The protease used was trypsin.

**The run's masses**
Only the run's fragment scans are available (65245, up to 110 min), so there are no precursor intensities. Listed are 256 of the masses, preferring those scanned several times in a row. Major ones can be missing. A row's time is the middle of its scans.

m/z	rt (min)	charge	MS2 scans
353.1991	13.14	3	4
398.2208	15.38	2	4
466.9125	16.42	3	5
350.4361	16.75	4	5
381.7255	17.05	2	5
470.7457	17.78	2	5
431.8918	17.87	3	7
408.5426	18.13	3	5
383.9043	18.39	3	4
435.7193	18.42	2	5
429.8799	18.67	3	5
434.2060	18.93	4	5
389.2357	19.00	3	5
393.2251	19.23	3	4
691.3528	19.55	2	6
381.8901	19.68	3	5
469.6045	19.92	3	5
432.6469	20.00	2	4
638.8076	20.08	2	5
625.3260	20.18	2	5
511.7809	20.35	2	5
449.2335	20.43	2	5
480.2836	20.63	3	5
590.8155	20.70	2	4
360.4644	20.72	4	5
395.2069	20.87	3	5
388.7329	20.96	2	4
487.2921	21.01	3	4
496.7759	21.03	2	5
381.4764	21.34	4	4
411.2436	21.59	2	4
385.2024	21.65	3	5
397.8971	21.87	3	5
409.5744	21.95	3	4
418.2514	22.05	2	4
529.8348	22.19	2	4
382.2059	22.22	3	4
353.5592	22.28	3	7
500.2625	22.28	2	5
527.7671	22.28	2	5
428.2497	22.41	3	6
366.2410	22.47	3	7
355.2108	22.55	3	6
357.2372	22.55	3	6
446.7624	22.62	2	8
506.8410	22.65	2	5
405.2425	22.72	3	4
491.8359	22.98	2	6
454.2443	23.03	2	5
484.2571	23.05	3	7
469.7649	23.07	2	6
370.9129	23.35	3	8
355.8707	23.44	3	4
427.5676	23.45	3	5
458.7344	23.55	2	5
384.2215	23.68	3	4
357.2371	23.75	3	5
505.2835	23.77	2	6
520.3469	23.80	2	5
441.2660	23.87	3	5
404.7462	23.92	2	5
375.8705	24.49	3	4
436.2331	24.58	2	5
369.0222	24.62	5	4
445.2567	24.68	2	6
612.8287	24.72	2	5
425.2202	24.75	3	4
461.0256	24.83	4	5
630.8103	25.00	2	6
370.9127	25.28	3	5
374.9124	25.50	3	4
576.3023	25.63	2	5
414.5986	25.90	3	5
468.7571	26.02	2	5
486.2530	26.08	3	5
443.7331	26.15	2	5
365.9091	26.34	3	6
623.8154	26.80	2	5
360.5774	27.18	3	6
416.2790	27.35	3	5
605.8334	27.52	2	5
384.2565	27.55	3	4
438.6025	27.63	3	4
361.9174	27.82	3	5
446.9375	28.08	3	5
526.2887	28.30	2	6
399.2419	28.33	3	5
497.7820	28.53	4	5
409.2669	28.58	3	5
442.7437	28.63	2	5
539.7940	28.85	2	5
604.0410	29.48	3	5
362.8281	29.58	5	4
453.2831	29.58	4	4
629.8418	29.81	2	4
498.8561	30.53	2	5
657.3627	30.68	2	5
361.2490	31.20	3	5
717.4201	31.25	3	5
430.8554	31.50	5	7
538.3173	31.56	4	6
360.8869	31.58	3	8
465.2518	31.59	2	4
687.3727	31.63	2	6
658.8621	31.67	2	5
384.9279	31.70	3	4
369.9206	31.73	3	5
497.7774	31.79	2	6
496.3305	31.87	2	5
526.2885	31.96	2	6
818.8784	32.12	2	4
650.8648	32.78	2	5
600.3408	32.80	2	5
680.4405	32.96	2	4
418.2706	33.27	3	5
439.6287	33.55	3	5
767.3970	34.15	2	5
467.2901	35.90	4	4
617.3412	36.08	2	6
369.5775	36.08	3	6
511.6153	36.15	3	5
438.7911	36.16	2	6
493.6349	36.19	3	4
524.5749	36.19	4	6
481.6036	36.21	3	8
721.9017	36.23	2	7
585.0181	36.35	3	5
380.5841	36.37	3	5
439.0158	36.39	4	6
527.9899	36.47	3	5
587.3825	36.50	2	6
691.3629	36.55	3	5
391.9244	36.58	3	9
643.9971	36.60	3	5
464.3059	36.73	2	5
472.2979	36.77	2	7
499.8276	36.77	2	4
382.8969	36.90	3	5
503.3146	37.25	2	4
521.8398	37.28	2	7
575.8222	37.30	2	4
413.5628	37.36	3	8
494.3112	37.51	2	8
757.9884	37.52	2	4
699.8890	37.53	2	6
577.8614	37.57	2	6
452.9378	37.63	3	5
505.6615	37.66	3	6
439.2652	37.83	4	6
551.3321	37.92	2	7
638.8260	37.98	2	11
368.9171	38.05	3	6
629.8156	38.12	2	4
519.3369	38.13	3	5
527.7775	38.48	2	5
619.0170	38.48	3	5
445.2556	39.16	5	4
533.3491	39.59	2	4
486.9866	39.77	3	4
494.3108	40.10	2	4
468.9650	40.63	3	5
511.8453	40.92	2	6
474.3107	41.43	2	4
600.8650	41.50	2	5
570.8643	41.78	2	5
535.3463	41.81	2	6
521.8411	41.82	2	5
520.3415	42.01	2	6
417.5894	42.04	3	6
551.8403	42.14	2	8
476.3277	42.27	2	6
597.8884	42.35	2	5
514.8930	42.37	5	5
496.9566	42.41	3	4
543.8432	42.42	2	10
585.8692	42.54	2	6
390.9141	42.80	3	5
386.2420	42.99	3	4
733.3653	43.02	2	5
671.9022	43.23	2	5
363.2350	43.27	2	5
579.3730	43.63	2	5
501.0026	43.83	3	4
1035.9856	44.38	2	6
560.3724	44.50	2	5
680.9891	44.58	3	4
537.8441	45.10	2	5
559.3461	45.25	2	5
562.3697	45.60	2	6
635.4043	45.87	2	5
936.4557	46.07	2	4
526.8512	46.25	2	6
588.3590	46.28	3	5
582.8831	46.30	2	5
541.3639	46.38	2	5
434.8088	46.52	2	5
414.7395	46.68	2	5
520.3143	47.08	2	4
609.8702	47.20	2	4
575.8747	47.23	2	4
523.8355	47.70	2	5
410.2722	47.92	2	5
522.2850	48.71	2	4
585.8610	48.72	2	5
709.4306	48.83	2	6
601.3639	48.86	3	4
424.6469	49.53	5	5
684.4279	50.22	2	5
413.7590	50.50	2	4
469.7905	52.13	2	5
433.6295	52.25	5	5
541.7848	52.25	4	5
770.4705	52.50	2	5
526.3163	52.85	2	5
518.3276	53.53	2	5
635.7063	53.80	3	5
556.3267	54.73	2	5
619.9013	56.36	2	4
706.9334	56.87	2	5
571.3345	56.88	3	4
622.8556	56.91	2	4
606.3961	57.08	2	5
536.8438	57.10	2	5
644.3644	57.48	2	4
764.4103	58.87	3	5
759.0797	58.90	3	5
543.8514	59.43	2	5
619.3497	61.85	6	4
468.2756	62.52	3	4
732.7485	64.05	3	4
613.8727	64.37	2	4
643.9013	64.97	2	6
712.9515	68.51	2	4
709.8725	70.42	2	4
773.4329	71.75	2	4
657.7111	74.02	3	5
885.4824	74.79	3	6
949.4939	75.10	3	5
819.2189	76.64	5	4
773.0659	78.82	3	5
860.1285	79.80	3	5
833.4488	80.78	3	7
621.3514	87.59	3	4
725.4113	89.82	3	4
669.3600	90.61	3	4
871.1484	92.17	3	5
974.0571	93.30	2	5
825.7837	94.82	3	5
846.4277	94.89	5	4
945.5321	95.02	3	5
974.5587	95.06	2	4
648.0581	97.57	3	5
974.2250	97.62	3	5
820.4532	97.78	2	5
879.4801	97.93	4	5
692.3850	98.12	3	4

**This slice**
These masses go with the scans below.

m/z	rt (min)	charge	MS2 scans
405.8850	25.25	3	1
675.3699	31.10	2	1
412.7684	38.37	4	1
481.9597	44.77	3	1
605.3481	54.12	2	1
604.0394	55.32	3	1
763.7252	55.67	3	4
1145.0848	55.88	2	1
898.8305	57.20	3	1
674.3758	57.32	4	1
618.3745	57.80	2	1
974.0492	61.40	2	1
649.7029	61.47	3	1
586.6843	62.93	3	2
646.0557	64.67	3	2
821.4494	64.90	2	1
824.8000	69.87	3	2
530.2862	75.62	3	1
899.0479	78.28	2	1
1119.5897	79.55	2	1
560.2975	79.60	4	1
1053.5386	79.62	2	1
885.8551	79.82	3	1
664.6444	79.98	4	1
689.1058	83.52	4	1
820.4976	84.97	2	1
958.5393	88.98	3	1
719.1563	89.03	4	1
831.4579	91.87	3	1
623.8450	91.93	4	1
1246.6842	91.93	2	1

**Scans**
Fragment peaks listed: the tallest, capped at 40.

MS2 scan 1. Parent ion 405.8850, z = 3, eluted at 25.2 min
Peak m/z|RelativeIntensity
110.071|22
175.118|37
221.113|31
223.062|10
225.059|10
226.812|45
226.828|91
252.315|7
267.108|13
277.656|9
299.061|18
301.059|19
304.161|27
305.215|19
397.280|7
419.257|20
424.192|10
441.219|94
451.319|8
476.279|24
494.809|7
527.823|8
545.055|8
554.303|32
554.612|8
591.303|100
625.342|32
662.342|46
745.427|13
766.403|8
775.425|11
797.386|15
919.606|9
Peak annotations:
* 175.12 = y1 +R
* 304.16 = y2 +E
* 441.22 = y3 +H
* 221.11 = y3²⁺
* 554.30 = y4 +L
* 277.66 = y4²⁺
* 625.34 = y5 +A
* 797.39 = y7 +GD
* 419.26 = b1 +(tmtpro)-N
* 476.28 = b2 +G
* 591.30 = b3 +D
* 662.34 = b4 +A
* 775.43 = b5 +L
* 424.19 = y3-NH3
* 267.11 = int. HE
* 110.07 = Imm-H
* 305.22 = whole tag
Suggested sequence: (tmtpro)-NGDALHER
Conf.: very high
Other possibilities: none close

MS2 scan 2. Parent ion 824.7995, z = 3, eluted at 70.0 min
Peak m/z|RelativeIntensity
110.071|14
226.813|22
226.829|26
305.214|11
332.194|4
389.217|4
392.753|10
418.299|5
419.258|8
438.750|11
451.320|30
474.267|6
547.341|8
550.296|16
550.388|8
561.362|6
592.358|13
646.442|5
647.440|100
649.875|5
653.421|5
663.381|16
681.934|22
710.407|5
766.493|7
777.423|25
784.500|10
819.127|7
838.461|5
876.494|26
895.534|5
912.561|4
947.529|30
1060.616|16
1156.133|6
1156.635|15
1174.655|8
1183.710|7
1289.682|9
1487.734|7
Peak annotations:
* 451.32 = y1 +K(tmtpro)
* 550.39 = y2 +V
* 647.44 = y3 +P
* 784.50 = y4 +H
* 392.75 = y4²⁺
* 912.56 = y5 +Q
* 1183.71 = y8 +GTL
* 592.36 = y8²⁺
* 649.88 = y9²⁺ +N(deam)
* 419.26 = b1 +(tmtpro)-N
* 550.30 = b2 +M
* 663.38 = b3 +I
* 777.42 = b4 +N
* 876.49 = b5 +V
* 947.53 = b6 +A
* 1060.62 = b7 +L
* 1174.66 = b8 +N
* 1289.68 = b9 +N(deam)
* 766.49 = y4-H2O
* 895.53 = y5-NH3
* 1156.64 = b8-H2O
* 819.13 = precursor-NH3³⁺
* 110.07 = Imm-H
* 305.21 = whole tag
Suggested sequence: (tmtpro)-NMINVALNN(deam)GTLQHPVK(tmtpro)
Conf.: very high
Other possibilities: none close

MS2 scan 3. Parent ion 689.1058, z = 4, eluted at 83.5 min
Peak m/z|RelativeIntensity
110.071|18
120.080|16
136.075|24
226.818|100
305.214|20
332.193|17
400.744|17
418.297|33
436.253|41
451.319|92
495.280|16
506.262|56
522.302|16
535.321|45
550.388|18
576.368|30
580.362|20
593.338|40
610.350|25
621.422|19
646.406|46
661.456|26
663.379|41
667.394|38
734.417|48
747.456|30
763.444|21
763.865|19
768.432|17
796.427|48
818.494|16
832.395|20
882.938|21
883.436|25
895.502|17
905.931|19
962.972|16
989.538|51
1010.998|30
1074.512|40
Peak annotations:
* 522.30 = y4
* 593.34 = y5 +A
* 763.44 = y7 +AV
* 989.54 = y9 +PE
* 436.25 = b1 +(tmtpro)-M
* 535.32 = b2 +V
* 663.38 = b3 +Q
* 734.42 = b4 +A
* 882.94 = b13²⁺
* 110.07 = Imm-H
* 120.08 = Imm-F
* 305.21 = whole tag
* 883.44 = b13²⁺ 13C
Suggested sequence: (tmtpro)-MVQAPIFHVNADDPEAVAFVTR, carrying a sodium ion in place of a proton (+21.982 Da) at an undetermined site
Conf.: low
Other possibilities: none close

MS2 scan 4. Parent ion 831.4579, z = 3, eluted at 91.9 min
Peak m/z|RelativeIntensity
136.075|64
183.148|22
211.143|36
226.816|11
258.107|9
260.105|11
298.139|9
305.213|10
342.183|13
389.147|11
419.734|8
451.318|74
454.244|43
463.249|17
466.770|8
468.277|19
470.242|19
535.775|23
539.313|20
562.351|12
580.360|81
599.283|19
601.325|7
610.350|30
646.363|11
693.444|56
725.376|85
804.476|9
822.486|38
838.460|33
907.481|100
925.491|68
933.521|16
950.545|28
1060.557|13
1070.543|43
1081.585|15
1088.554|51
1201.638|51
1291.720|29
Peak annotations:
* 451.32 = y1 +K(tmtpro)
* 580.36 = y2 +E
* 693.44 = y3 +L
* 822.49 = y4 +E
* 950.55 = y5 +Q
* 1081.59 = y6 +M
* 1291.72 = y8 +PL
* 646.36 = y8²⁺
* 468.28 = b1 +(tmtpro)-Y
* 539.31 = b2 +A
* 610.35 = b3 +A
* 725.38 = b4 +D
* 838.46 = b5 +L
* 925.49 = b6 +S
* 1088.55 = b7 +Y
* 1201.64 = b8 +L
* 562.35 = y2-H2O
* 804.48 = y4-H2O
* 933.52 = y5-NH3
* 466.77 = y5-H2O²⁺
* 907.48 = b6-H2O
* 1070.54 = b7-H2O
* 1060.56 = a7
* 183.15 = int. LP-CO
* 211.14 = int. LP
* 258.11 = int. QE
* 260.11 = int. MQ
* 342.18 = int. PLM
* 389.15 = int. MQE
* 470.24 = int. PLMQ
* 599.28 = int. PLMQE
* 136.08 = Imm-Y
* 305.21 = whole tag
Suggested sequence: (tmtpro)-YAADLSYLPLMQELEK(tmtpro)
Conf.: very high
Other possibilities: none close

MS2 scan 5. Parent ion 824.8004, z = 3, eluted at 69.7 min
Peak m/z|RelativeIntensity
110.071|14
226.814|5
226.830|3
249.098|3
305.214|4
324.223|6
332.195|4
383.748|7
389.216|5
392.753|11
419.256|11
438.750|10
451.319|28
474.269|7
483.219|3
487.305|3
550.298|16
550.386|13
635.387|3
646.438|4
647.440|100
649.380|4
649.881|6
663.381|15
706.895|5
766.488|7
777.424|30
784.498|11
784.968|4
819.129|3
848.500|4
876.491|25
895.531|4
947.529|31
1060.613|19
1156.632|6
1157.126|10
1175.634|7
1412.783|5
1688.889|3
Same precursor as scan 2 and at about the same time. A modification may sit on another residue here, which would move the fragments between the two sites. Shared peaks include scan 2's b5, b6, b7, y1, y2, y3, y4 and y4²⁺.
Peak annotations:
* 451.32 = y1 +K(tmtpro)
* 550.39 = y2 +V
* 647.44 = y3 +P
* 324.22 = y3²⁺
* 784.50 = y4 +H
* 392.75 = y4²⁺
* 649.38 = y9²⁺
* 1412.78 = y10 +N(deam)
* 706.90 = y10²⁺
* 419.26 = b1 +(tmtpro)-N
* 550.30 = b2 +M
* 663.38 = b3 +I
* 777.42 = b4 +N
* 876.49 = b5 +V
* 947.53 = b6 +A
* 1060.61 = b7 +L
* 1175.63 = b8 +N(deam)
* 1688.89 = b13
* 766.49 = y4-H2O
* 895.53 = y5-NH3
* 635.39 = a3
* 848.50 = a5
* 819.13 = precursor-NH3³⁺
* 110.07 = Imm-H
* 305.21 = whole tag
* 649.88 = y9²⁺ 13C
Suggested sequence: (tmtpro)-NMINVALN(deam)NGTLQHPVK(tmtpro)
Conf.: high
Other possibilities: (tmtpro)-NMINVALNN(deam)GTLQHPVK(tmtpro) (very low)
The site of the modification is ambiguous.

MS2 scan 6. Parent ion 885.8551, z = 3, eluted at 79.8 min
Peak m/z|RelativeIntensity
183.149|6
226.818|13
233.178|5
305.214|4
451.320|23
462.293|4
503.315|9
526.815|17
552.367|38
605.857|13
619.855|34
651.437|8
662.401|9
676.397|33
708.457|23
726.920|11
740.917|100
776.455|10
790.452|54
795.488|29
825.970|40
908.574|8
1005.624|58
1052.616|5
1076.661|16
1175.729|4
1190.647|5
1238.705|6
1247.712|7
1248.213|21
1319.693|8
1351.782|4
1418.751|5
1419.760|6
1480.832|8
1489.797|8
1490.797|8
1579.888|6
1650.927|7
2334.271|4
Peak annotations:
* 451.32 = y1 +K(tmtpro)
* 552.37 = y2 +T
* 651.44 = y3 +V
* 708.46 = y4 +G
* 795.49 = y5 +S
* 908.57 = y6 +L
* 1005.62 = y7 +P
* 503.32 = y7²⁺
* 1076.66 = y8 +A
* 1175.73 = y9 +V
* 462.29 = b3²⁺ +(tmtpro)-GK(tmtpro)E
* 1052.62 = b4 +E
* 526.82 = b4²⁺
* 1238.71 = b5 +W
* 619.86 = b5²⁺
* 1351.78 = b6 +I
* 676.40 = b6²⁺
* 1480.83 = b7 +E
* 740.92 = b7²⁺
* 1579.89 = b8 +V
* 790.45 = b8²⁺
* 1650.93 = b9 +A
* 825.97 = b9²⁺
* 305.21 = whole tag
Suggested sequence: (tmtpro)-GK(tmtpro)EEWIEVAPLSGVTK(tmtpro)
Conf.: very high
Other possibilities: none close

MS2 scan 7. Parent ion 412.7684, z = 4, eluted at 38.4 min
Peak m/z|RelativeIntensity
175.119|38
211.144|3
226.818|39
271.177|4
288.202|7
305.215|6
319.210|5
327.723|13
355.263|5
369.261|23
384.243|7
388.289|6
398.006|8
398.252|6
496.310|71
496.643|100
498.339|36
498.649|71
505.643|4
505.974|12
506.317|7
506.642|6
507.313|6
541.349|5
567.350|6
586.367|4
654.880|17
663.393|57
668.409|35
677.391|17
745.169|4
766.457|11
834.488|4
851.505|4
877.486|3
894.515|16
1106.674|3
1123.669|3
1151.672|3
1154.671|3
Peak annotations:
* 175.12 = y1 +R
* 288.20 = y2 +L
* 498.34 = y4 +PL
* 327.72 = y5²⁺ +R
* 369.26 = b1²⁺ +(tmtpro)-K(tmtpro)
* 384.24 = b4³⁺ +QER
* 271.18 = y2-NH3
* 319.21 = y5-NH3²⁺
* 766.46 = y6-NH3
* 894.52 = y7-NH3
* 567.35 = b4-NH3²⁺
* 305.22 = whole tag
Suggested sequence: (tmtpro)-K(tmtpro)QERPLLR
Conf.: high
Other possibilities: none close

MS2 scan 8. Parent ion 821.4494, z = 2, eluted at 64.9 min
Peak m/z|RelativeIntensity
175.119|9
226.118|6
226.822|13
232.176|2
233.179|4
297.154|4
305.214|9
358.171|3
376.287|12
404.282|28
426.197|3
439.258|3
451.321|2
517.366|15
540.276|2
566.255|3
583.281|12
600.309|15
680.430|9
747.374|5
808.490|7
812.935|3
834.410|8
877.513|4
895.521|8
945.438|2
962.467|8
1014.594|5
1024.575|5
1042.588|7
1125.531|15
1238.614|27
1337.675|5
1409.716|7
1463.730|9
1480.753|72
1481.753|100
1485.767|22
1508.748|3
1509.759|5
Peak annotations:
* 175.12 = y1 +R
* 600.31 = y5
* 747.37 = y6 +F
* 834.41 = y7 +S
* 962.47 = y8 +Q
* 1125.53 = y9 +Y
* 1238.61 = y10 +L
* 404.28 = b1 +(tmtpro)-V
* 517.37 = b2 +L
* 680.43 = b3 +Y
* 808.49 = b4 +Q
* 895.52 = b5 +S
* 1042.59 = b6 +F
* 358.17 = y3-NH3
* 583.28 = y5-NH3
* 945.44 = y8-NH3
* 877.51 = b5-H2O
* 1024.58 = b6-H2O
* 376.29 = a1
* 1014.59 = a6
* 812.94 = precursor-NH3²⁺
* 226.12 = int. PQ
* 297.15 = int. PQA
* 426.20 = int. PQAE
* 305.21 = whole tag
Suggested sequence: (tmtpro)-VLYQSFPQAER
Conf.: very high
Other possibilities: none close

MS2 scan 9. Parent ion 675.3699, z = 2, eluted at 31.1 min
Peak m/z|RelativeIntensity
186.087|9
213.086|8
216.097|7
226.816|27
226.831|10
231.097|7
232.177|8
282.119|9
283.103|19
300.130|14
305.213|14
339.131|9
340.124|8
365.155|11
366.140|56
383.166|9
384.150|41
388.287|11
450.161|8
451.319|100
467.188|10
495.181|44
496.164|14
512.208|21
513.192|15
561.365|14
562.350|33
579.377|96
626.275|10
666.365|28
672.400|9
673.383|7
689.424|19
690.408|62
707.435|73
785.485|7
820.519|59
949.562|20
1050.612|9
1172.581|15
Peak annotations:
* 451.32 = y1 +K(tmtpro)
* 579.38 = y2 +Q
* 707.44 = y3 +Q
* 820.52 = y4 +L
* 949.56 = y5 +E
* 1050.61 = y6 +T
* 186.09 = b2 +QG
* 300.13 = b3 +N
* 561.37 = y2-H2O
* 562.35 = y2-NH3
* 689.42 = y3-H2O
* 690.41 = y3-NH3
* 282.12 = b3-H2O
* 283.10 = b3-NH3
* 383.17 = b4-H2O
* 384.15 = b4-NH3
* 512.21 = b5-H2O
* 513.19 = b5-NH3
* 626.28 = b6-NH3
* 666.37 = precursor-H2O²⁺
* 213.09 = int. TE-H2O
* 216.10 = int. NT
* 231.10 = int. TE
* 305.21 = whole tag
Suggested sequence: QGNTELQQK(tmtpro)
Conf.: very high
Other possibilities: none close

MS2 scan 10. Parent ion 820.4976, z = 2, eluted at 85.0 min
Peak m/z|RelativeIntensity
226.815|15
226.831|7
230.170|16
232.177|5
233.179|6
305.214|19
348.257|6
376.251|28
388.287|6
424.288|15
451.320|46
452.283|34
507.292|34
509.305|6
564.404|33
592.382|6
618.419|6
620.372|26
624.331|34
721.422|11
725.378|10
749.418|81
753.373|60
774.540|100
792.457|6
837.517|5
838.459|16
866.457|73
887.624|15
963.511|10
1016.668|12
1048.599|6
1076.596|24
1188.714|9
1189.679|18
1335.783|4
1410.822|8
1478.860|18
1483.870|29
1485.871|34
Peak annotations:
* 451.32 = y1 +K(tmtpro)
* 564.40 = y2 +L
* 774.54 = y4 +PI
* 887.62 = y5 +L
* 1016.67 = y6 +E
* 1188.71 = y8 +GD
* 452.28 = b1 +(tmtpro)-F
* 509.31 = b2 +G
* 624.33 = b3 +D
* 753.37 = b4 +E
* 866.46 = b5 +L
* 963.51 = b6 +P
* 1076.60 = b7 +I
* 1189.68 = b8 +L
* 424.29 = a1
* 725.38 = a4
* 838.46 = a5
* 1048.60 = a7
* 305.21 = whole tag
Suggested sequence: (tmtpro)-FGDELPILK(tmtpro)
Conf.: very high
Other possibilities: none close

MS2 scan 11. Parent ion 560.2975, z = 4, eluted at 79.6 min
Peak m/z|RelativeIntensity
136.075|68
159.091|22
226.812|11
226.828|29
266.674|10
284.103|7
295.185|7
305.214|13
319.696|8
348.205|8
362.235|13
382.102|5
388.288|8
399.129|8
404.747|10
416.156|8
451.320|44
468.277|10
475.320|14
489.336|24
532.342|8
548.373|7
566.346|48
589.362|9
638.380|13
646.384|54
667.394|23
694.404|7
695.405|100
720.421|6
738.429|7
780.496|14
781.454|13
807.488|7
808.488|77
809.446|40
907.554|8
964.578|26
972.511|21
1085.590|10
Peak annotations:
* 451.32 = y1 +K(tmtpro)
* 566.35 = y2 +D
* 667.39 = y3 +T
* 738.43 = y4 +A
* 362.24 = b1 +(tmtpro)-G
* 475.32 = b2 +L
* 532.34 = b3 +G
* 589.36 = b4 +G
* 646.38 = b5 +G
* 809.45 = b6 +Y
* 972.51 = b7 +Y
* 1085.59 = b8 +L
* 720.42 = y4-H2O
* 781.45 = a6
* 416.16 = int. WND
* 136.08 = Imm-Y
* 159.09 = Imm-W
* 305.21 = whole tag
Suggested sequence: (tmtpro)-GLGGGYYLWNDATDK(tmtpro)
Conf.: very high
Other possibilities: none close

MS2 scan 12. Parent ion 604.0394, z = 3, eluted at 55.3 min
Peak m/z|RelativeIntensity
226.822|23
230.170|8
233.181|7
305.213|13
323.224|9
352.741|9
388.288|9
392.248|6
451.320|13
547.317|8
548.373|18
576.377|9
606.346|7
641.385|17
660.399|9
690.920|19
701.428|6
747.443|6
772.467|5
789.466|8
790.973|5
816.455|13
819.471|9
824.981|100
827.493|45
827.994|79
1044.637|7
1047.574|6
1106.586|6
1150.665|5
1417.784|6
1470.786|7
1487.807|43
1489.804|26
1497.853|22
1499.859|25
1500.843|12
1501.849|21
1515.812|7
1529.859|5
Peak annotations:
* 701.43 = y7
* 772.47 = y8 +A
* 660.40 = y10²⁺ +DK(tmtpro)
* 392.25 = b1 +(tmtpro)-S
* 606.35 = b3 +VD
* 641.39 = b7²⁺
* 690.92 = b8²⁺ +V
* 305.21 = whole tag
Suggested sequence: (tmtpro)-SVDK(tmtpro)ATAVIAAR
Conf.: high
Other possibilities: none close

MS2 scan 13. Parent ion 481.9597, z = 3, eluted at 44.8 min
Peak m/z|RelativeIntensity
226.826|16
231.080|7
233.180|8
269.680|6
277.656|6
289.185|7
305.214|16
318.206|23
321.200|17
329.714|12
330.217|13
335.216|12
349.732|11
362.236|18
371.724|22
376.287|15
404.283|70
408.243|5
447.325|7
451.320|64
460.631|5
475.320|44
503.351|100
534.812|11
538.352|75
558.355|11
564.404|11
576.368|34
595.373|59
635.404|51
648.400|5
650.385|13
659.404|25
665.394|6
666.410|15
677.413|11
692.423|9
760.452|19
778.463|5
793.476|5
Peak annotations:
* 451.32 = y1 +K(tmtpro)
* 538.35 = y2 +S
* 269.68 = y2²⁺
* 595.37 = y3 +G
* 666.41 = y4 +A
* 362.24 = b1 +(tmtpro)-G
* 475.32 = b2 +L
* 576.37 = b3 +T
* 677.41 = b4 +T
* 778.46 = b5 +T
* 289.19 = y3-H2O²⁺
* 648.40 = y4-H2O
* 558.36 = b3-H2O
* 659.40 = b4-H2O
* 760.45 = b5-H2O
* 447.33 = a2
* 305.21 = whole tag
Suggested sequence: (tmtpro)-GLTTTAGSK(tmtpro)
Conf.: very high
Other possibilities: none close
Probable second peptide in the scan: (tmtpro)-VVM(ox)TGPSK(tmtpro) (3+), giving b2 503.35, y3 635.40, b3 650.39, y4 692.42, y5 793.48

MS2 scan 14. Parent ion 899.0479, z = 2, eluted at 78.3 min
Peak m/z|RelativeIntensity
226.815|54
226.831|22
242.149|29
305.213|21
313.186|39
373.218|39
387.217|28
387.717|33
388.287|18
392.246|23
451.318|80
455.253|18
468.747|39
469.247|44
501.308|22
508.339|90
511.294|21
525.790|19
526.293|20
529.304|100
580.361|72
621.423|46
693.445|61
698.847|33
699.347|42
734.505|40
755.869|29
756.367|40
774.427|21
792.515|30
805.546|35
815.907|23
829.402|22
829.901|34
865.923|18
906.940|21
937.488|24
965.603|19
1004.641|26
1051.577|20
Peak annotations:
* 451.32 = y1 +K(tmtpro)
* 508.34 = y2 +G
* 621.42 = y3 +I
* 734.51 = y4 +L
* 805.55 = y5 +A
* 1004.64 = y7 +AQ
* 242.15 = b3 +AVA
* 313.19 = b4 +A
* 526.29 = b6 +VN
* 305.21 = whole tag
Suggested sequence: AVAAVNGPIAQALIGK(tmtpro)
Conf.: low
Other possibilities: AVAAVNGPIAQAILGK(tmtpro) (low)
Mass alone cannot separate the I and L versions.

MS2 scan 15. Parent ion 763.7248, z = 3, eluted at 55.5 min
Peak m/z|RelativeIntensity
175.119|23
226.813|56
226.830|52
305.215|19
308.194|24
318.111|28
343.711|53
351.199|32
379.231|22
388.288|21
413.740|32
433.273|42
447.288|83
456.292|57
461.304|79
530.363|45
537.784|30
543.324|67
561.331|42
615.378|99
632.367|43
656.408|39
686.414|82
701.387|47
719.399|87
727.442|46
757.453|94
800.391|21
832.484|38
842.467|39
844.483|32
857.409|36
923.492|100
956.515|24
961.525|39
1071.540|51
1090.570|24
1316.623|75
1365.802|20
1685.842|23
Peak annotations:
* 175.12 = y1 +R
* 456.29 = y4 +PAI
* 543.32 = y5 +S
* 656.41 = y6 +L
* 727.44 = y7 +A
* 842.47 = y8 +D
* 956.52 = y9 +N
* 1071.54 = y10 +N(deam)
* 433.27 = b1 +(tmtpro)-Q
* 561.33 = b2 +Q
* 632.37 = b3 +A
* 719.40 = b4 +S
* 832.48 = b5 +L
* 961.53 = b6 +E
* 1090.57 = b7 +E
* 701.39 = b4-H2O
* 1316.62 = b9-NH3
* 305.22 = whole tag
Suggested sequence: (tmtpro)-QQASLEEQN(deam)NDALSPAIR
Conf.: high
Other possibilities: (tmtpro)-QQASLEEQNN(deam)DALSPAIR (very low)
The site of the modification is ambiguous.

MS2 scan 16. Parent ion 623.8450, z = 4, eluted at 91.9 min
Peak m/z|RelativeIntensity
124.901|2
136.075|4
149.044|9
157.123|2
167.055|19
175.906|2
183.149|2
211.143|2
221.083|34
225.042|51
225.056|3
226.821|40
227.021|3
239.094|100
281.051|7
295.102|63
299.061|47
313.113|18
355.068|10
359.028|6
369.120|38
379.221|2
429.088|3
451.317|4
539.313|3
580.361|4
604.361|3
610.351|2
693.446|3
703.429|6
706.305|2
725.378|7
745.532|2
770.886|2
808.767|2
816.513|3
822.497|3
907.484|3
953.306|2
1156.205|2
The same neutral mass as scan 4, in a different charge state and at about the same time. Shared peaks include scan 4's b2, b3, b4, y1, y2 and y3.
Peak annotations:
* 451.32 = y1 +K(tmtpro)
* 580.36 = y2 +E
* 693.45 = y3 +L
* 539.31 = b2 +(tmtpro)-YA
* 610.35 = b3 +A
* 725.38 = b4 +D
* 907.48 = b6-H2O
* 136.08 = Imm-Y
Suggested sequence: (tmtpro)-YAADLSYLPLMQELEK(tmtpro)
Conf.: high
Other possibilities: none close

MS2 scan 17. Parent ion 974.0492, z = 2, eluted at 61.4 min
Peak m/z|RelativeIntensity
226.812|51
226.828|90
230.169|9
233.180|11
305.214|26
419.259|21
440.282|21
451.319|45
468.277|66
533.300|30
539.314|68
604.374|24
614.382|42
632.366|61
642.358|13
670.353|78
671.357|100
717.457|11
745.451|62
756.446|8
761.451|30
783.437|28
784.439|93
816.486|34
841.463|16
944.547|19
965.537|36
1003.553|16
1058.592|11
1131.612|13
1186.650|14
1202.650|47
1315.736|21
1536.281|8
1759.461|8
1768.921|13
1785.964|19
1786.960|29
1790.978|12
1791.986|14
Peak annotations:
* 451.32 = y1 +K(tmtpro)
* 614.38 = y2 +Y
* 761.45 = y3 +F
* 1003.55 = y5 +NQ
* 1131.61 = y6 +Q
* 1202.65 = y7 +A
* 1315.74 = y8 +I
* 419.26 = b1 +(tmtpro)-N
* 533.30 = b2 +N
* 632.37 = b3 +V
* 745.45 = b4 +I
* 816.49 = b5 +A
* 944.55 = b6 +Q
* 1058.59 = b7 +N
* 1186.65 = b8 +Q
* 604.37 = a3
* 717.46 = a4
* 965.54 = precursor-NH3²⁺
* 305.21 = whole tag
Suggested sequence: (tmtpro)-NNVIAQNQFYK(tmtpro)
Conf.: very high
Other possibilities: none close

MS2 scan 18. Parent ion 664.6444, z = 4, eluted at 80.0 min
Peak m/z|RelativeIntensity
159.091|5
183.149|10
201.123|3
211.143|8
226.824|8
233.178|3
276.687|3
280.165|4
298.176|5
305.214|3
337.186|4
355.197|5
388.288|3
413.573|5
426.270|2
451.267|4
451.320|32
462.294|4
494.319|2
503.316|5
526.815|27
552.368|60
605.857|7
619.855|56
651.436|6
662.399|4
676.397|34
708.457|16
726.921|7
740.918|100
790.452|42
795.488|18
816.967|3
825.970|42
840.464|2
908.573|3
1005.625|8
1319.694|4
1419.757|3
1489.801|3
Same neutral mass as scan 6, in a different charge state and at about the same time. The peaks in common include that scan's y1, y2, y3, y4, y5, y6, y7 and y7²⁺.
Peak annotations:
* 451.32 = y1 +K(tmtpro)
* 552.37 = y2 +T
* 276.69 = y2²⁺
* 651.44 = y3 +V
* 708.46 = y4 +G
* 795.49 = y5 +S
* 908.57 = y6 +L
* 1005.63 = y7 +P
* 503.32 = y7²⁺
* 462.29 = b3²⁺ +(tmtpro)-GK(tmtpro)E
* 526.82 = b4²⁺ +E
* 619.86 = b5²⁺ +W
* 676.40 = b6²⁺ +I
* 740.92 = b7²⁺ +E
* 790.45 = b8²⁺ +V
* 825.97 = b9²⁺ +A
* 816.97 = b9-H2O²⁺
* 183.15 = int. PL-CO
* 201.12 = int. LS
* 211.14 = int. PL
* 280.17 = int. PLS-H2O
* 298.18 = int. PLS
* 355.20 = int. PLSG
* 159.09 = Imm-W
* 305.21 = whole tag
Suggested sequence: (tmtpro)-GK(tmtpro)EEWIEVAPLSGVTK(tmtpro)
Conf.: very high
Other possibilities: none close

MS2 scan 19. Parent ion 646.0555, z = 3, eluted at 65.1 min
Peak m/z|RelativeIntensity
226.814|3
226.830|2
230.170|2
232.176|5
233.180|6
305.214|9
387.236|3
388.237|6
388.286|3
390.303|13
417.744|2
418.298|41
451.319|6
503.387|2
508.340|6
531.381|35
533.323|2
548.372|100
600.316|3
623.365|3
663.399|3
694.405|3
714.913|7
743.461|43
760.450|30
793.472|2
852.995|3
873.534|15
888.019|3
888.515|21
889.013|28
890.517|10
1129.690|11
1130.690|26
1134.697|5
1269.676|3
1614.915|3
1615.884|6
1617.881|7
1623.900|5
Peak annotations:
* 451.32 = y1 +K(tmtpro)
* 508.34 = y2 +G
* 623.37 = y3 +N(deam)
* 694.41 = y4 +A
* 793.47 = y5 +V
* 418.30 = b1 +(tmtpro)-L
* 417.74 = b4²⁺ +MER
* 714.91 = b10²⁺
* 390.30 = a1
* 305.21 = whole tag
Suggested sequence: (tmtpro)-LMERPIVVAN(deam)GK(tmtpro)
Conf.: very high
Other possibilities: none close

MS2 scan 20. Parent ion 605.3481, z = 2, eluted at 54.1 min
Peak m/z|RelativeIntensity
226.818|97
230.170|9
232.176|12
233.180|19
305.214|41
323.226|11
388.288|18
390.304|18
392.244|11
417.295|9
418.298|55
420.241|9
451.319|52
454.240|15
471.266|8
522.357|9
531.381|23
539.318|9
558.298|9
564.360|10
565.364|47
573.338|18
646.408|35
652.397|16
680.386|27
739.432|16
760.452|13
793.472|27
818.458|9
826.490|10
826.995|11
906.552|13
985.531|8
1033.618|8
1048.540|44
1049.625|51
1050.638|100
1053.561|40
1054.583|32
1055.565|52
Peak annotations:
* 471.27 = y4
* 558.30 = y5 +S
* 818.46 = y7 +FL
* 392.24 = b1 +(tmtpro)-S
* 539.32 = b2 +F
* 652.40 = b3 +L
* 739.43 = b4 +S
* 454.24 = y4-NH3
* 305.21 = whole tag
Suggested sequence: (tmtpro)-SFLSPAQR
Conf.: high
Other possibilities: none close

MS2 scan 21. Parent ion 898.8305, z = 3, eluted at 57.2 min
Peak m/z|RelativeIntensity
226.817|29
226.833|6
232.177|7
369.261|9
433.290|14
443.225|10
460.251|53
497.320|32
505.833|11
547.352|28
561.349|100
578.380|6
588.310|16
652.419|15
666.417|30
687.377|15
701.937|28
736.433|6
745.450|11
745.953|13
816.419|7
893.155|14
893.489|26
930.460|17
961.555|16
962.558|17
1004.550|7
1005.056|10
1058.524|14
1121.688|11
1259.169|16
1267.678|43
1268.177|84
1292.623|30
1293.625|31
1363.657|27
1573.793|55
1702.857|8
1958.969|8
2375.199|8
Peak annotations:
* 460.25 = y4
* 588.31 = y5 +Q
* 687.38 = y6 +V
* 816.42 = y7 +E
* 930.46 = y8 +N
* 1058.52 = y9 +Q
* 1292.62 = y11 +SF
* 1363.66 = y12 +A
* 1573.79 = y14 +PL
* 369.26 = b1²⁺ +(tmtpro)-K(tmtpro)
* 433.29 = b2²⁺ +Q
* 497.32 = b3²⁺ +Q
* 1121.69 = b4 +Q
* 561.35 = b4²⁺
* 666.42 = b6²⁺ +PL
* 701.94 = b7²⁺ +A
* 745.45 = b8²⁺ +S
* 1004.55 = b12²⁺
* 443.23 = y4-NH3
* 893.16 = precursor-NH3³⁺
* 745.95 = b8²⁺ 13C
* 893.49 = precursor-NH3³⁺ 13C
* 1005.06 = b12²⁺ 13C
* 1293.63 = y11 13C
Suggested sequence: (tmtpro)-K(tmtpro)QQQPLASFQNEVQPSTR
Conf.: very high
Other possibilities: none close

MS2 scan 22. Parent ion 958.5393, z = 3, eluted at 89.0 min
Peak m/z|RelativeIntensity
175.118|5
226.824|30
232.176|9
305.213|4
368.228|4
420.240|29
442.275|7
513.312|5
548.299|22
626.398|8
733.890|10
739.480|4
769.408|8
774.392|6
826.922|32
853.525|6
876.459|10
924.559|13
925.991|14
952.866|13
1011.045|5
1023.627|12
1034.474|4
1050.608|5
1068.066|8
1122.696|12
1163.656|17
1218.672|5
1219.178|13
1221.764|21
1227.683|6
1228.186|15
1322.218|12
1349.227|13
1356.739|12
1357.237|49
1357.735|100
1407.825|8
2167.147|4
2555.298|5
Peak annotations:
* 175.12 = y1 +R
* 442.28 = y4 +GPL
* 513.31 = y5 +A
* 626.40 = y6 +L
* 739.48 = y7 +I
* 853.53 = y8 +N
* 924.56 = y9 +A
* 1023.63 = y10 +V
* 1122.70 = y11 +V
* 1221.76 = y12 +V
* 1407.83 = y14 +AD
* 1050.61 = y17²⁺ +EMK(tmtpro)
* 1163.66 = y19²⁺ +PE
* 1227.68 = y20²⁺ +Q
* 420.24 = b1 +(tmtpro)-D
* 548.30 = b2 +Q
* 774.39 = b4 +PE
* 1034.47 = b6 +EM
* 733.89 = b7²⁺ +K(tmtpro)
* 769.41 = b8²⁺ +A
* 826.92 = b9²⁺ +D
* 876.46 = b10²⁺ +V
* 925.99 = b11²⁺ +V
* 1011.05 = b13²⁺ +VA
* 1068.07 = b14²⁺ +N
* 368.23 = y3-NH3
* 1218.67 = y20-H2O²⁺
* 1219.18 = y20-NH3²⁺
* 952.87 = precursor-NH3³⁺
* 305.21 = whole tag
* 1228.19 = y20²⁺ 13C
Suggested sequence: (tmtpro)-DQPEEMK(tmtpro)ADVVVANILAGPLR
Conf.: very high
Other possibilities: none close

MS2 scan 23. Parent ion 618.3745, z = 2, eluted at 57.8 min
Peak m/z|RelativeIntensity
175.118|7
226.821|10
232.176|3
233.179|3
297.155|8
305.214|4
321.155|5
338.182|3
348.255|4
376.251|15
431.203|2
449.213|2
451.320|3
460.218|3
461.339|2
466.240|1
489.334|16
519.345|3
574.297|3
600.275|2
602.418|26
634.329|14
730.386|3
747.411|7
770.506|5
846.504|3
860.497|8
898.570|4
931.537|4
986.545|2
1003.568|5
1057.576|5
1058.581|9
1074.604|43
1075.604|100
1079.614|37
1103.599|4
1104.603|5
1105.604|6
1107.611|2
Peak annotations:
* 175.12 = y1 +R
* 338.18 = y2 +Y
* 466.24 = y3 +Q
* 634.33 = y5 +PA
* 747.41 = y6 +L
* 860.50 = y7 +I
* 376.25 = b1 +(tmtpro)-A
* 489.33 = b2 +I
* 602.42 = b3 +L
* 770.51 = b5 +PA
* 898.57 = b6 +Q
* 321.16 = y2-NH3
* 449.21 = y3-NH3
* 730.39 = y6-NH3
* 348.26 = a1
* 461.34 = a2
* 297.16 = int. PAQ
* 460.22 = int. PAQY
* 305.21 = whole tag
Suggested sequence: (tmtpro)-AILPAQYR
Conf.: very high
Other possibilities: none close

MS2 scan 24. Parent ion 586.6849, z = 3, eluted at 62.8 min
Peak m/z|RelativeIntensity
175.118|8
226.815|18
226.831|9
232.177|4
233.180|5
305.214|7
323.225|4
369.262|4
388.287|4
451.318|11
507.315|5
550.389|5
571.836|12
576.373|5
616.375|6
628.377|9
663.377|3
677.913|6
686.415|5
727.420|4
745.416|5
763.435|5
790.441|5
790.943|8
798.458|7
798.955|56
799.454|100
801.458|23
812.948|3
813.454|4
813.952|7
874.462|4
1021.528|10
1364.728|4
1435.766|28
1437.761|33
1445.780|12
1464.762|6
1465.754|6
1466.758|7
Peak annotations:
* 175.12 = y1 +R
* 616.38 = y5
* 745.42 = y6 +E
* 874.46 = y7 +E
* 1021.53 = y8 +F
* 369.26 = b1²⁺ +(tmtpro)-K(tmtpro)
* 507.32 = b3²⁺ +FE
* 571.84 = b4²⁺ +E
* 628.38 = b5²⁺ +L
* 677.91 = b6²⁺ +V
* 305.21 = whole tag
Suggested sequence: (tmtpro)-K(tmtpro)FEELVQTR
Conf.: very high
Other possibilities: none close

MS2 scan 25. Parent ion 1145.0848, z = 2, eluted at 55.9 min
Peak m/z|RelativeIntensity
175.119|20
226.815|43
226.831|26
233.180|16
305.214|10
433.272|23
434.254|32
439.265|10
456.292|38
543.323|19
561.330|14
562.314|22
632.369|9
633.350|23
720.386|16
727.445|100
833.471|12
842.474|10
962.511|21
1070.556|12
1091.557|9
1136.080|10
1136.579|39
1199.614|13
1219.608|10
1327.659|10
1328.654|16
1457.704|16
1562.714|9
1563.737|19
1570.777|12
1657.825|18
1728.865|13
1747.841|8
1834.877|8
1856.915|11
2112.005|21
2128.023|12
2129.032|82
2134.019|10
Same neutral mass as scan 15, in a different charge state and at about the same time. A modification may sit on another residue here, which would move the fragments between the two sites. Shared peaks include scan 15's b1, y1, y4, y5, y7 and y8.
Peak annotations:
* 175.12 = y1 +R
* 456.29 = y4 +PAI
* 543.32 = y5 +S
* 727.45 = y7 +AL
* 842.47 = y8 +D
* 1070.56 = y10 +NN
* 1327.66 = y12 +EQ
* 1856.92 = y17
* 433.27 = b1 +(tmtpro)-Q
* 562.31 = b2 +Q(deam)
* 633.35 = b3 +A
* 720.39 = b4 +S
* 833.47 = b5 +L
* 962.51 = b6 +E
* 1091.56 = b7 +E
* 1219.61 = b8 +Q
* 1562.71 = b11 +NND
* 439.27 = y4-NH3
* 1136.08 = precursor-H2O²⁺
* 1136.58 = precursor-NH3²⁺
* 305.21 = whole tag
* 1328.65 = y12 13C
Suggested sequence: (tmtpro)-QQ(deam)ASLEEQNNDALSPAIR
Conf.: high
Other possibilities: (tmtpro)-Q(deam)QASLEEQNNDALSPAIR (very low)
The site of the modification is ambiguous.

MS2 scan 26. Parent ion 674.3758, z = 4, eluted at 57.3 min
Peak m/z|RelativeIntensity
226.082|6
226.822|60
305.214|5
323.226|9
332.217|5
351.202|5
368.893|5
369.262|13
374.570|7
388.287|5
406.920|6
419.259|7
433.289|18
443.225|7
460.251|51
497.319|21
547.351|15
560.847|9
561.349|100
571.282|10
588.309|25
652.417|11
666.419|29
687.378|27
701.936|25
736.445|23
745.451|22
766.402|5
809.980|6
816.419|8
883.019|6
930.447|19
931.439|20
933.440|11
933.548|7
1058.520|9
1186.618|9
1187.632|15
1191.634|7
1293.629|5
Same neutral mass as scan 21, at another charge and at about the same time. The peaks in common include scan 21's b6²⁺, b7²⁺, b8²⁺, y4, y5, y6, y7 and y9.
Peak annotations:
* 460.25 = y4
* 588.31 = y5 +Q
* 687.38 = y6 +V
* 816.42 = y7 +E
* 1058.52 = y9 +QN
* 369.26 = b1²⁺ +(tmtpro)-K(tmtpro)
* 433.29 = b2²⁺ +Q
* 497.32 = b3²⁺ +Q
* 561.35 = b4²⁺ +Q
* 666.42 = b6²⁺ +PL
* 701.94 = b7²⁺ +A
* 745.45 = b8²⁺ +S
* 883.02 = b10²⁺ +FQ
* 443.23 = y4-NH3
* 571.28 = y5-NH3
* 736.45 = b8-H2O²⁺
* 809.98 = b9-H2O²⁺
* 305.21 = whole tag
Suggested sequence: (tmtpro)-K(tmtpro)QQQPLASFQNEVQPSTR
Conf.: very high
Other possibilities: none close

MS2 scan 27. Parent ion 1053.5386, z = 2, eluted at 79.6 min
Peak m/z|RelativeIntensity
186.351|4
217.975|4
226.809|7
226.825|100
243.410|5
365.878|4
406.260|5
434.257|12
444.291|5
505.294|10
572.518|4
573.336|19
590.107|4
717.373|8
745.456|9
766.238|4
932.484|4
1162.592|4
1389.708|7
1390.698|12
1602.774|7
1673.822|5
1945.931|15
Peak annotations:
* 444.29 = y4
* 573.34 = y5 +E
* 932.48 = y8 +MLD
* 1162.59 = y10 +TE
* 1389.71 = y13 +GVA
* 434.26 = b1 +(tmtpro)-E
* 505.29 = b2 +A
* 717.37 = b4 +PD
* 406.26 = a1
Suggested sequence: (tmtpro)-EAPDGVATEMLDEGLVR
Conf.: high
Other possibilities: none close

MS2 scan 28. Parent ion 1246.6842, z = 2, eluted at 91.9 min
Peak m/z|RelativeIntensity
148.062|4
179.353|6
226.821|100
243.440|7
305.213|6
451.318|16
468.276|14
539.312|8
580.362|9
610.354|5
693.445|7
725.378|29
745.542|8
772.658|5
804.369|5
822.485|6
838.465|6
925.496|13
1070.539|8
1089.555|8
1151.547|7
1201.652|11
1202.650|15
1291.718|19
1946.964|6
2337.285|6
Same neutral mass as scan 4, at another charge and at about the same time. Shared peaks include scan 4's b5, b6, b8, y1, y2, y3, y4 and y8.
Peak annotations:
* 451.32 = y1 +K(tmtpro)
* 580.36 = y2 +E
* 693.45 = y3 +L
* 822.49 = y4 +E
* 1291.72 = y8
* 468.28 = b1 +(tmtpro)-Y
* 539.31 = b2 +A
* 610.35 = b3 +A
* 725.38 = b4 +D
* 838.47 = b5 +L
* 925.50 = b6 +S
* 1201.65 = b8 +YL
* 1070.54 = b7-H2O
* 305.21 = whole tag
* 1202.65 = b8 13C
Suggested sequence: (tmtpro)-YAADLSYLPLMQELEK(tmtpro)
Conf.: very high
Other possibilities: none close

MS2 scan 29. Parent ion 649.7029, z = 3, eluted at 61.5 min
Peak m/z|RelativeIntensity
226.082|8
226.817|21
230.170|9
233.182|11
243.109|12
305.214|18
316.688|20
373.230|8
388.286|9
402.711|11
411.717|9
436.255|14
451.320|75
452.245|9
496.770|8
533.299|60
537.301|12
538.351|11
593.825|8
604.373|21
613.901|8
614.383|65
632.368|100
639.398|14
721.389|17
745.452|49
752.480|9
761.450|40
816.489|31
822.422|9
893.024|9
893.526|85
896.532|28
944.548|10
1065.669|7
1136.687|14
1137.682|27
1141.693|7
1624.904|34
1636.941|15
The same neutral mass as scan 17, in a different charge state and at about the same time. The peaks in common include scan 17's b2, b3, b4, b5, b6, y1, y2 and y3.
Peak annotations:
* 451.32 = y1 +K(tmtpro)
* 614.38 = y2 +Y
* 761.45 = y3 +F
* 533.30 = b2 +(tmtpro)-NN
* 632.37 = b3 +V
* 745.45 = b4 +I
* 816.49 = b5 +A
* 944.55 = b6 +Q
* 604.37 = a3
* 243.11 = int. QN
* 305.21 = whole tag
Suggested sequence: (tmtpro)-NNVIAQNQFYK(tmtpro)
Conf.: very high
Other possibilities: none close

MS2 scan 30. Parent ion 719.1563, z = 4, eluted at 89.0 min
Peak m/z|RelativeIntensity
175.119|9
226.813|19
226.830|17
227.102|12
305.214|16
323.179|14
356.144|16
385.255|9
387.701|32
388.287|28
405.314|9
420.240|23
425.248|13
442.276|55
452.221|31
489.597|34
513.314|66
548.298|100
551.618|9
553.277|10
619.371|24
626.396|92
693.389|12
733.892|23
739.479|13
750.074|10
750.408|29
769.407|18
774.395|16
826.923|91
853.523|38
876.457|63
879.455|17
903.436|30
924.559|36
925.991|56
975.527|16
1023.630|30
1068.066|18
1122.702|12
Same neutral mass as scan 22, in a different charge state and at about the same time. Shared peaks include scan 22's y4, y5, y6, y7, y8, y9, y10 and y11.
Peak annotations:
* 175.12 = y1 +R
* 385.26 = y3 +PL
* 442.28 = y4 +G
* 513.31 = y5 +A
* 626.40 = y6 +L
* 739.48 = y7 +I
* 853.52 = y8 +N
* 924.56 = y9 +A
* 1023.63 = y10 +V
* 1122.70 = y11 +V
* 420.24 = b1 +(tmtpro)-D
* 548.30 = b2 +Q
* 774.40 = b4 +PE
* 903.44 = b5 +E
* 733.89 = b7²⁺ +MK(tmtpro)
* 769.41 = b8²⁺ +A
* 826.92 = b9²⁺ +D
* 876.46 = b10²⁺ +V
* 925.99 = b11²⁺ +V
* 975.53 = b12²⁺ +V
* 1068.07 = b14²⁺ +AN
* 425.25 = y4-NH3
* 227.10 = int. PE
* 356.14 = int. PEE
* 619.37 = int. K(tmtpro)AD
* 693.39 = int. EMK(tmtpro)
* 750.41 = int. MK(tmtpro)AD
* 305.21 = whole tag
Suggested sequence: (tmtpro)-DQPEEMK(tmtpro)ADVVVANILAGPLR
Conf.: very high
Other possibilities: none close

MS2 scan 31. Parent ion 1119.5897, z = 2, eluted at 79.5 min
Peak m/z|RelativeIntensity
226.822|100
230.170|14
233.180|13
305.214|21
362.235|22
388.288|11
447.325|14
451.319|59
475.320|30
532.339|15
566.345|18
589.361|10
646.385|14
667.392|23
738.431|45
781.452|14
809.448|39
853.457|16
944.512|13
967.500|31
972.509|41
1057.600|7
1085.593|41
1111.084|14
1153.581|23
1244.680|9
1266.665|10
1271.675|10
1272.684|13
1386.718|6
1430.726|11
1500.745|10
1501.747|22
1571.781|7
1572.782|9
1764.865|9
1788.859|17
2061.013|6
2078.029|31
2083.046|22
The same neutral mass as scan 11, at another charge and at about the same time. Shared peaks include that scan's b5, b6, b7, b8, y1, y2, y3 and y4.
Peak annotations:
* 451.32 = y1 +K(tmtpro)
* 566.35 = y2 +D
* 667.39 = y3 +T
* 738.43 = y4 +A
* 853.46 = y5 +D
* 967.50 = y6 +N
* 1153.58 = y7 +W
* 1266.67 = y8 +L
* 362.24 = b1 +(tmtpro)-G
* 475.32 = b2 +L
* 532.34 = b3 +G
* 589.36 = b4 +G
* 646.39 = b5 +G
* 809.45 = b6 +Y
* 972.51 = b7 +Y
* 1085.59 = b8 +L
* 1271.68 = b9 +W
* 1500.75 = b11 +ND
* 1571.78 = b12 +A
* 447.33 = a2
* 781.45 = a6
* 944.51 = a7
* 1057.60 = a8
* 305.21 = whole tag
* 1272.68 = b9 13C
* 1572.78 = b12 13C
Suggested sequence: (tmtpro)-GLGGGYYLWNDATDK(tmtpro)
Conf.: very high
Other possibilities: none close

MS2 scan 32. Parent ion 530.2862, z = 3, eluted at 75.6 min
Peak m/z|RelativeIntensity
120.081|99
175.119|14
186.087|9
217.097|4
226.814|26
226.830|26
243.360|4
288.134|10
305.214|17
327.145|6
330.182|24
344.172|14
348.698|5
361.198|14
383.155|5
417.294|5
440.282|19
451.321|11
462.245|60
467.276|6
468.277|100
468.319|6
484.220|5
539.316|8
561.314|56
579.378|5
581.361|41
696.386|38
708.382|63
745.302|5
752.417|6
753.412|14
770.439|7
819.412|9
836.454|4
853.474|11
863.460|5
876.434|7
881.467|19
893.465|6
Peak annotations:
* 175.12 = y1 +R
* 361.20 = y2 +W
* 462.25 = y3 +T
* 561.31 = y4 +V
* 708.38 = y5 +F
* 893.47 = y7 +GQ
* 468.28 = b1 +(tmtpro)-Y
* 581.36 = b2 +I
* 696.39 = b3 +D
* 753.41 = b4 +G
* 881.47 = b5 +Q
* 344.17 = y2-NH3
* 819.41 = y6-NH3
* 876.43 = y7-NH3
* 863.46 = b5-H2O
* 440.28 = a1
* 853.47 = a5
* 186.09 = int. GQ
* 288.13 = int. TW
* 120.08 = Imm-F
* 305.21 = whole tag
Suggested sequence: (tmtpro)-YIDGQFVTWR
Conf.: very high
Other possibilities: none close

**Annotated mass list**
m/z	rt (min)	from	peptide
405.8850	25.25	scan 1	(tmtpro)-NGDALHER
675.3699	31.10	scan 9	QGNTELQQK(tmtpro)
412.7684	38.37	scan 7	(tmtpro)-K(tmtpro)QERPLLR
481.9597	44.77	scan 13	(tmtpro)-GLTTTAGSK(tmtpro)
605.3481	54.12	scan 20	(tmtpro)-SFLSPAQR
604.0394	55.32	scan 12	(tmtpro)-SVDK(tmtpro)ATAVIAAR
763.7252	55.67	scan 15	(tmtpro)-QQASLEEQN(deam)NDALSPAIR (site uncertain)
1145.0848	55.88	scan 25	(tmtpro)-QQ(deam)ASLEEQNNDALSPAIR (site uncertain)
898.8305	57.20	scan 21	(tmtpro)-K(tmtpro)QQQPLASFQNEVQPSTR
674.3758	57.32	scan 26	(tmtpro)-K(tmtpro)QQQPLASFQNEVQPSTR
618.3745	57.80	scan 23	(tmtpro)-AILPAQYR
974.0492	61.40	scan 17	(tmtpro)-NNVIAQNQFYK(tmtpro)
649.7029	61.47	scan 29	(tmtpro)-NNVIAQNQFYK(tmtpro)
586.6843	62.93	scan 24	(tmtpro)-K(tmtpro)FEELVQTR
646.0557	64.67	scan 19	(tmtpro)-LMERPIVVAN(deam)GK(tmtpro)
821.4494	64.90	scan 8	(tmtpro)-VLYQSFPQAER
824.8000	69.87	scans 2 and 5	(tmtpro)-NMINVALNN(deam)GTLQHPVK(tmtpro)
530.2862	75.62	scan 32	(tmtpro)-YIDGQFVTWR
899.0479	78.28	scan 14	AVAAVNGPIAQALIGK(tmtpro) (I or L uncertain)
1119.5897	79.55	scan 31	(tmtpro)-GLGGGYYLWNDATDK(tmtpro)
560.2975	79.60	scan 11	(tmtpro)-GLGGGYYLWNDATDK(tmtpro)
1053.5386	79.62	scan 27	(tmtpro)-EAPDGVATEMLDEGLVR
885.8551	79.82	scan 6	(tmtpro)-GK(tmtpro)EEWIEVAPLSGVTK(tmtpro)
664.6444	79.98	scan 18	(tmtpro)-GK(tmtpro)EEWIEVAPLSGVTK(tmtpro)
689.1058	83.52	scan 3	(tmtpro)-MVQAPIFHVNADDPEAVAFVTR, carrying a sodium ion in place of a proton (+21.982 Da) at an undetermined site (only a guess)
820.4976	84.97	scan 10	(tmtpro)-FGDELPILK(tmtpro)
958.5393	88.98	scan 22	(tmtpro)-DQPEEMK(tmtpro)ADVVVANILAGPLR
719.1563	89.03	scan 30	(tmtpro)-DQPEEMK(tmtpro)ADVVVANILAGPLR
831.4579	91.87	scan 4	(tmtpro)-YAADLSYLPLMQELEK(tmtpro)
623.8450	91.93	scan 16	(tmtpro)-YAADLSYLPLMQELEK(tmtpro)
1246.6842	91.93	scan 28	(tmtpro)-YAADLSYLPLMQELEK(tmtpro)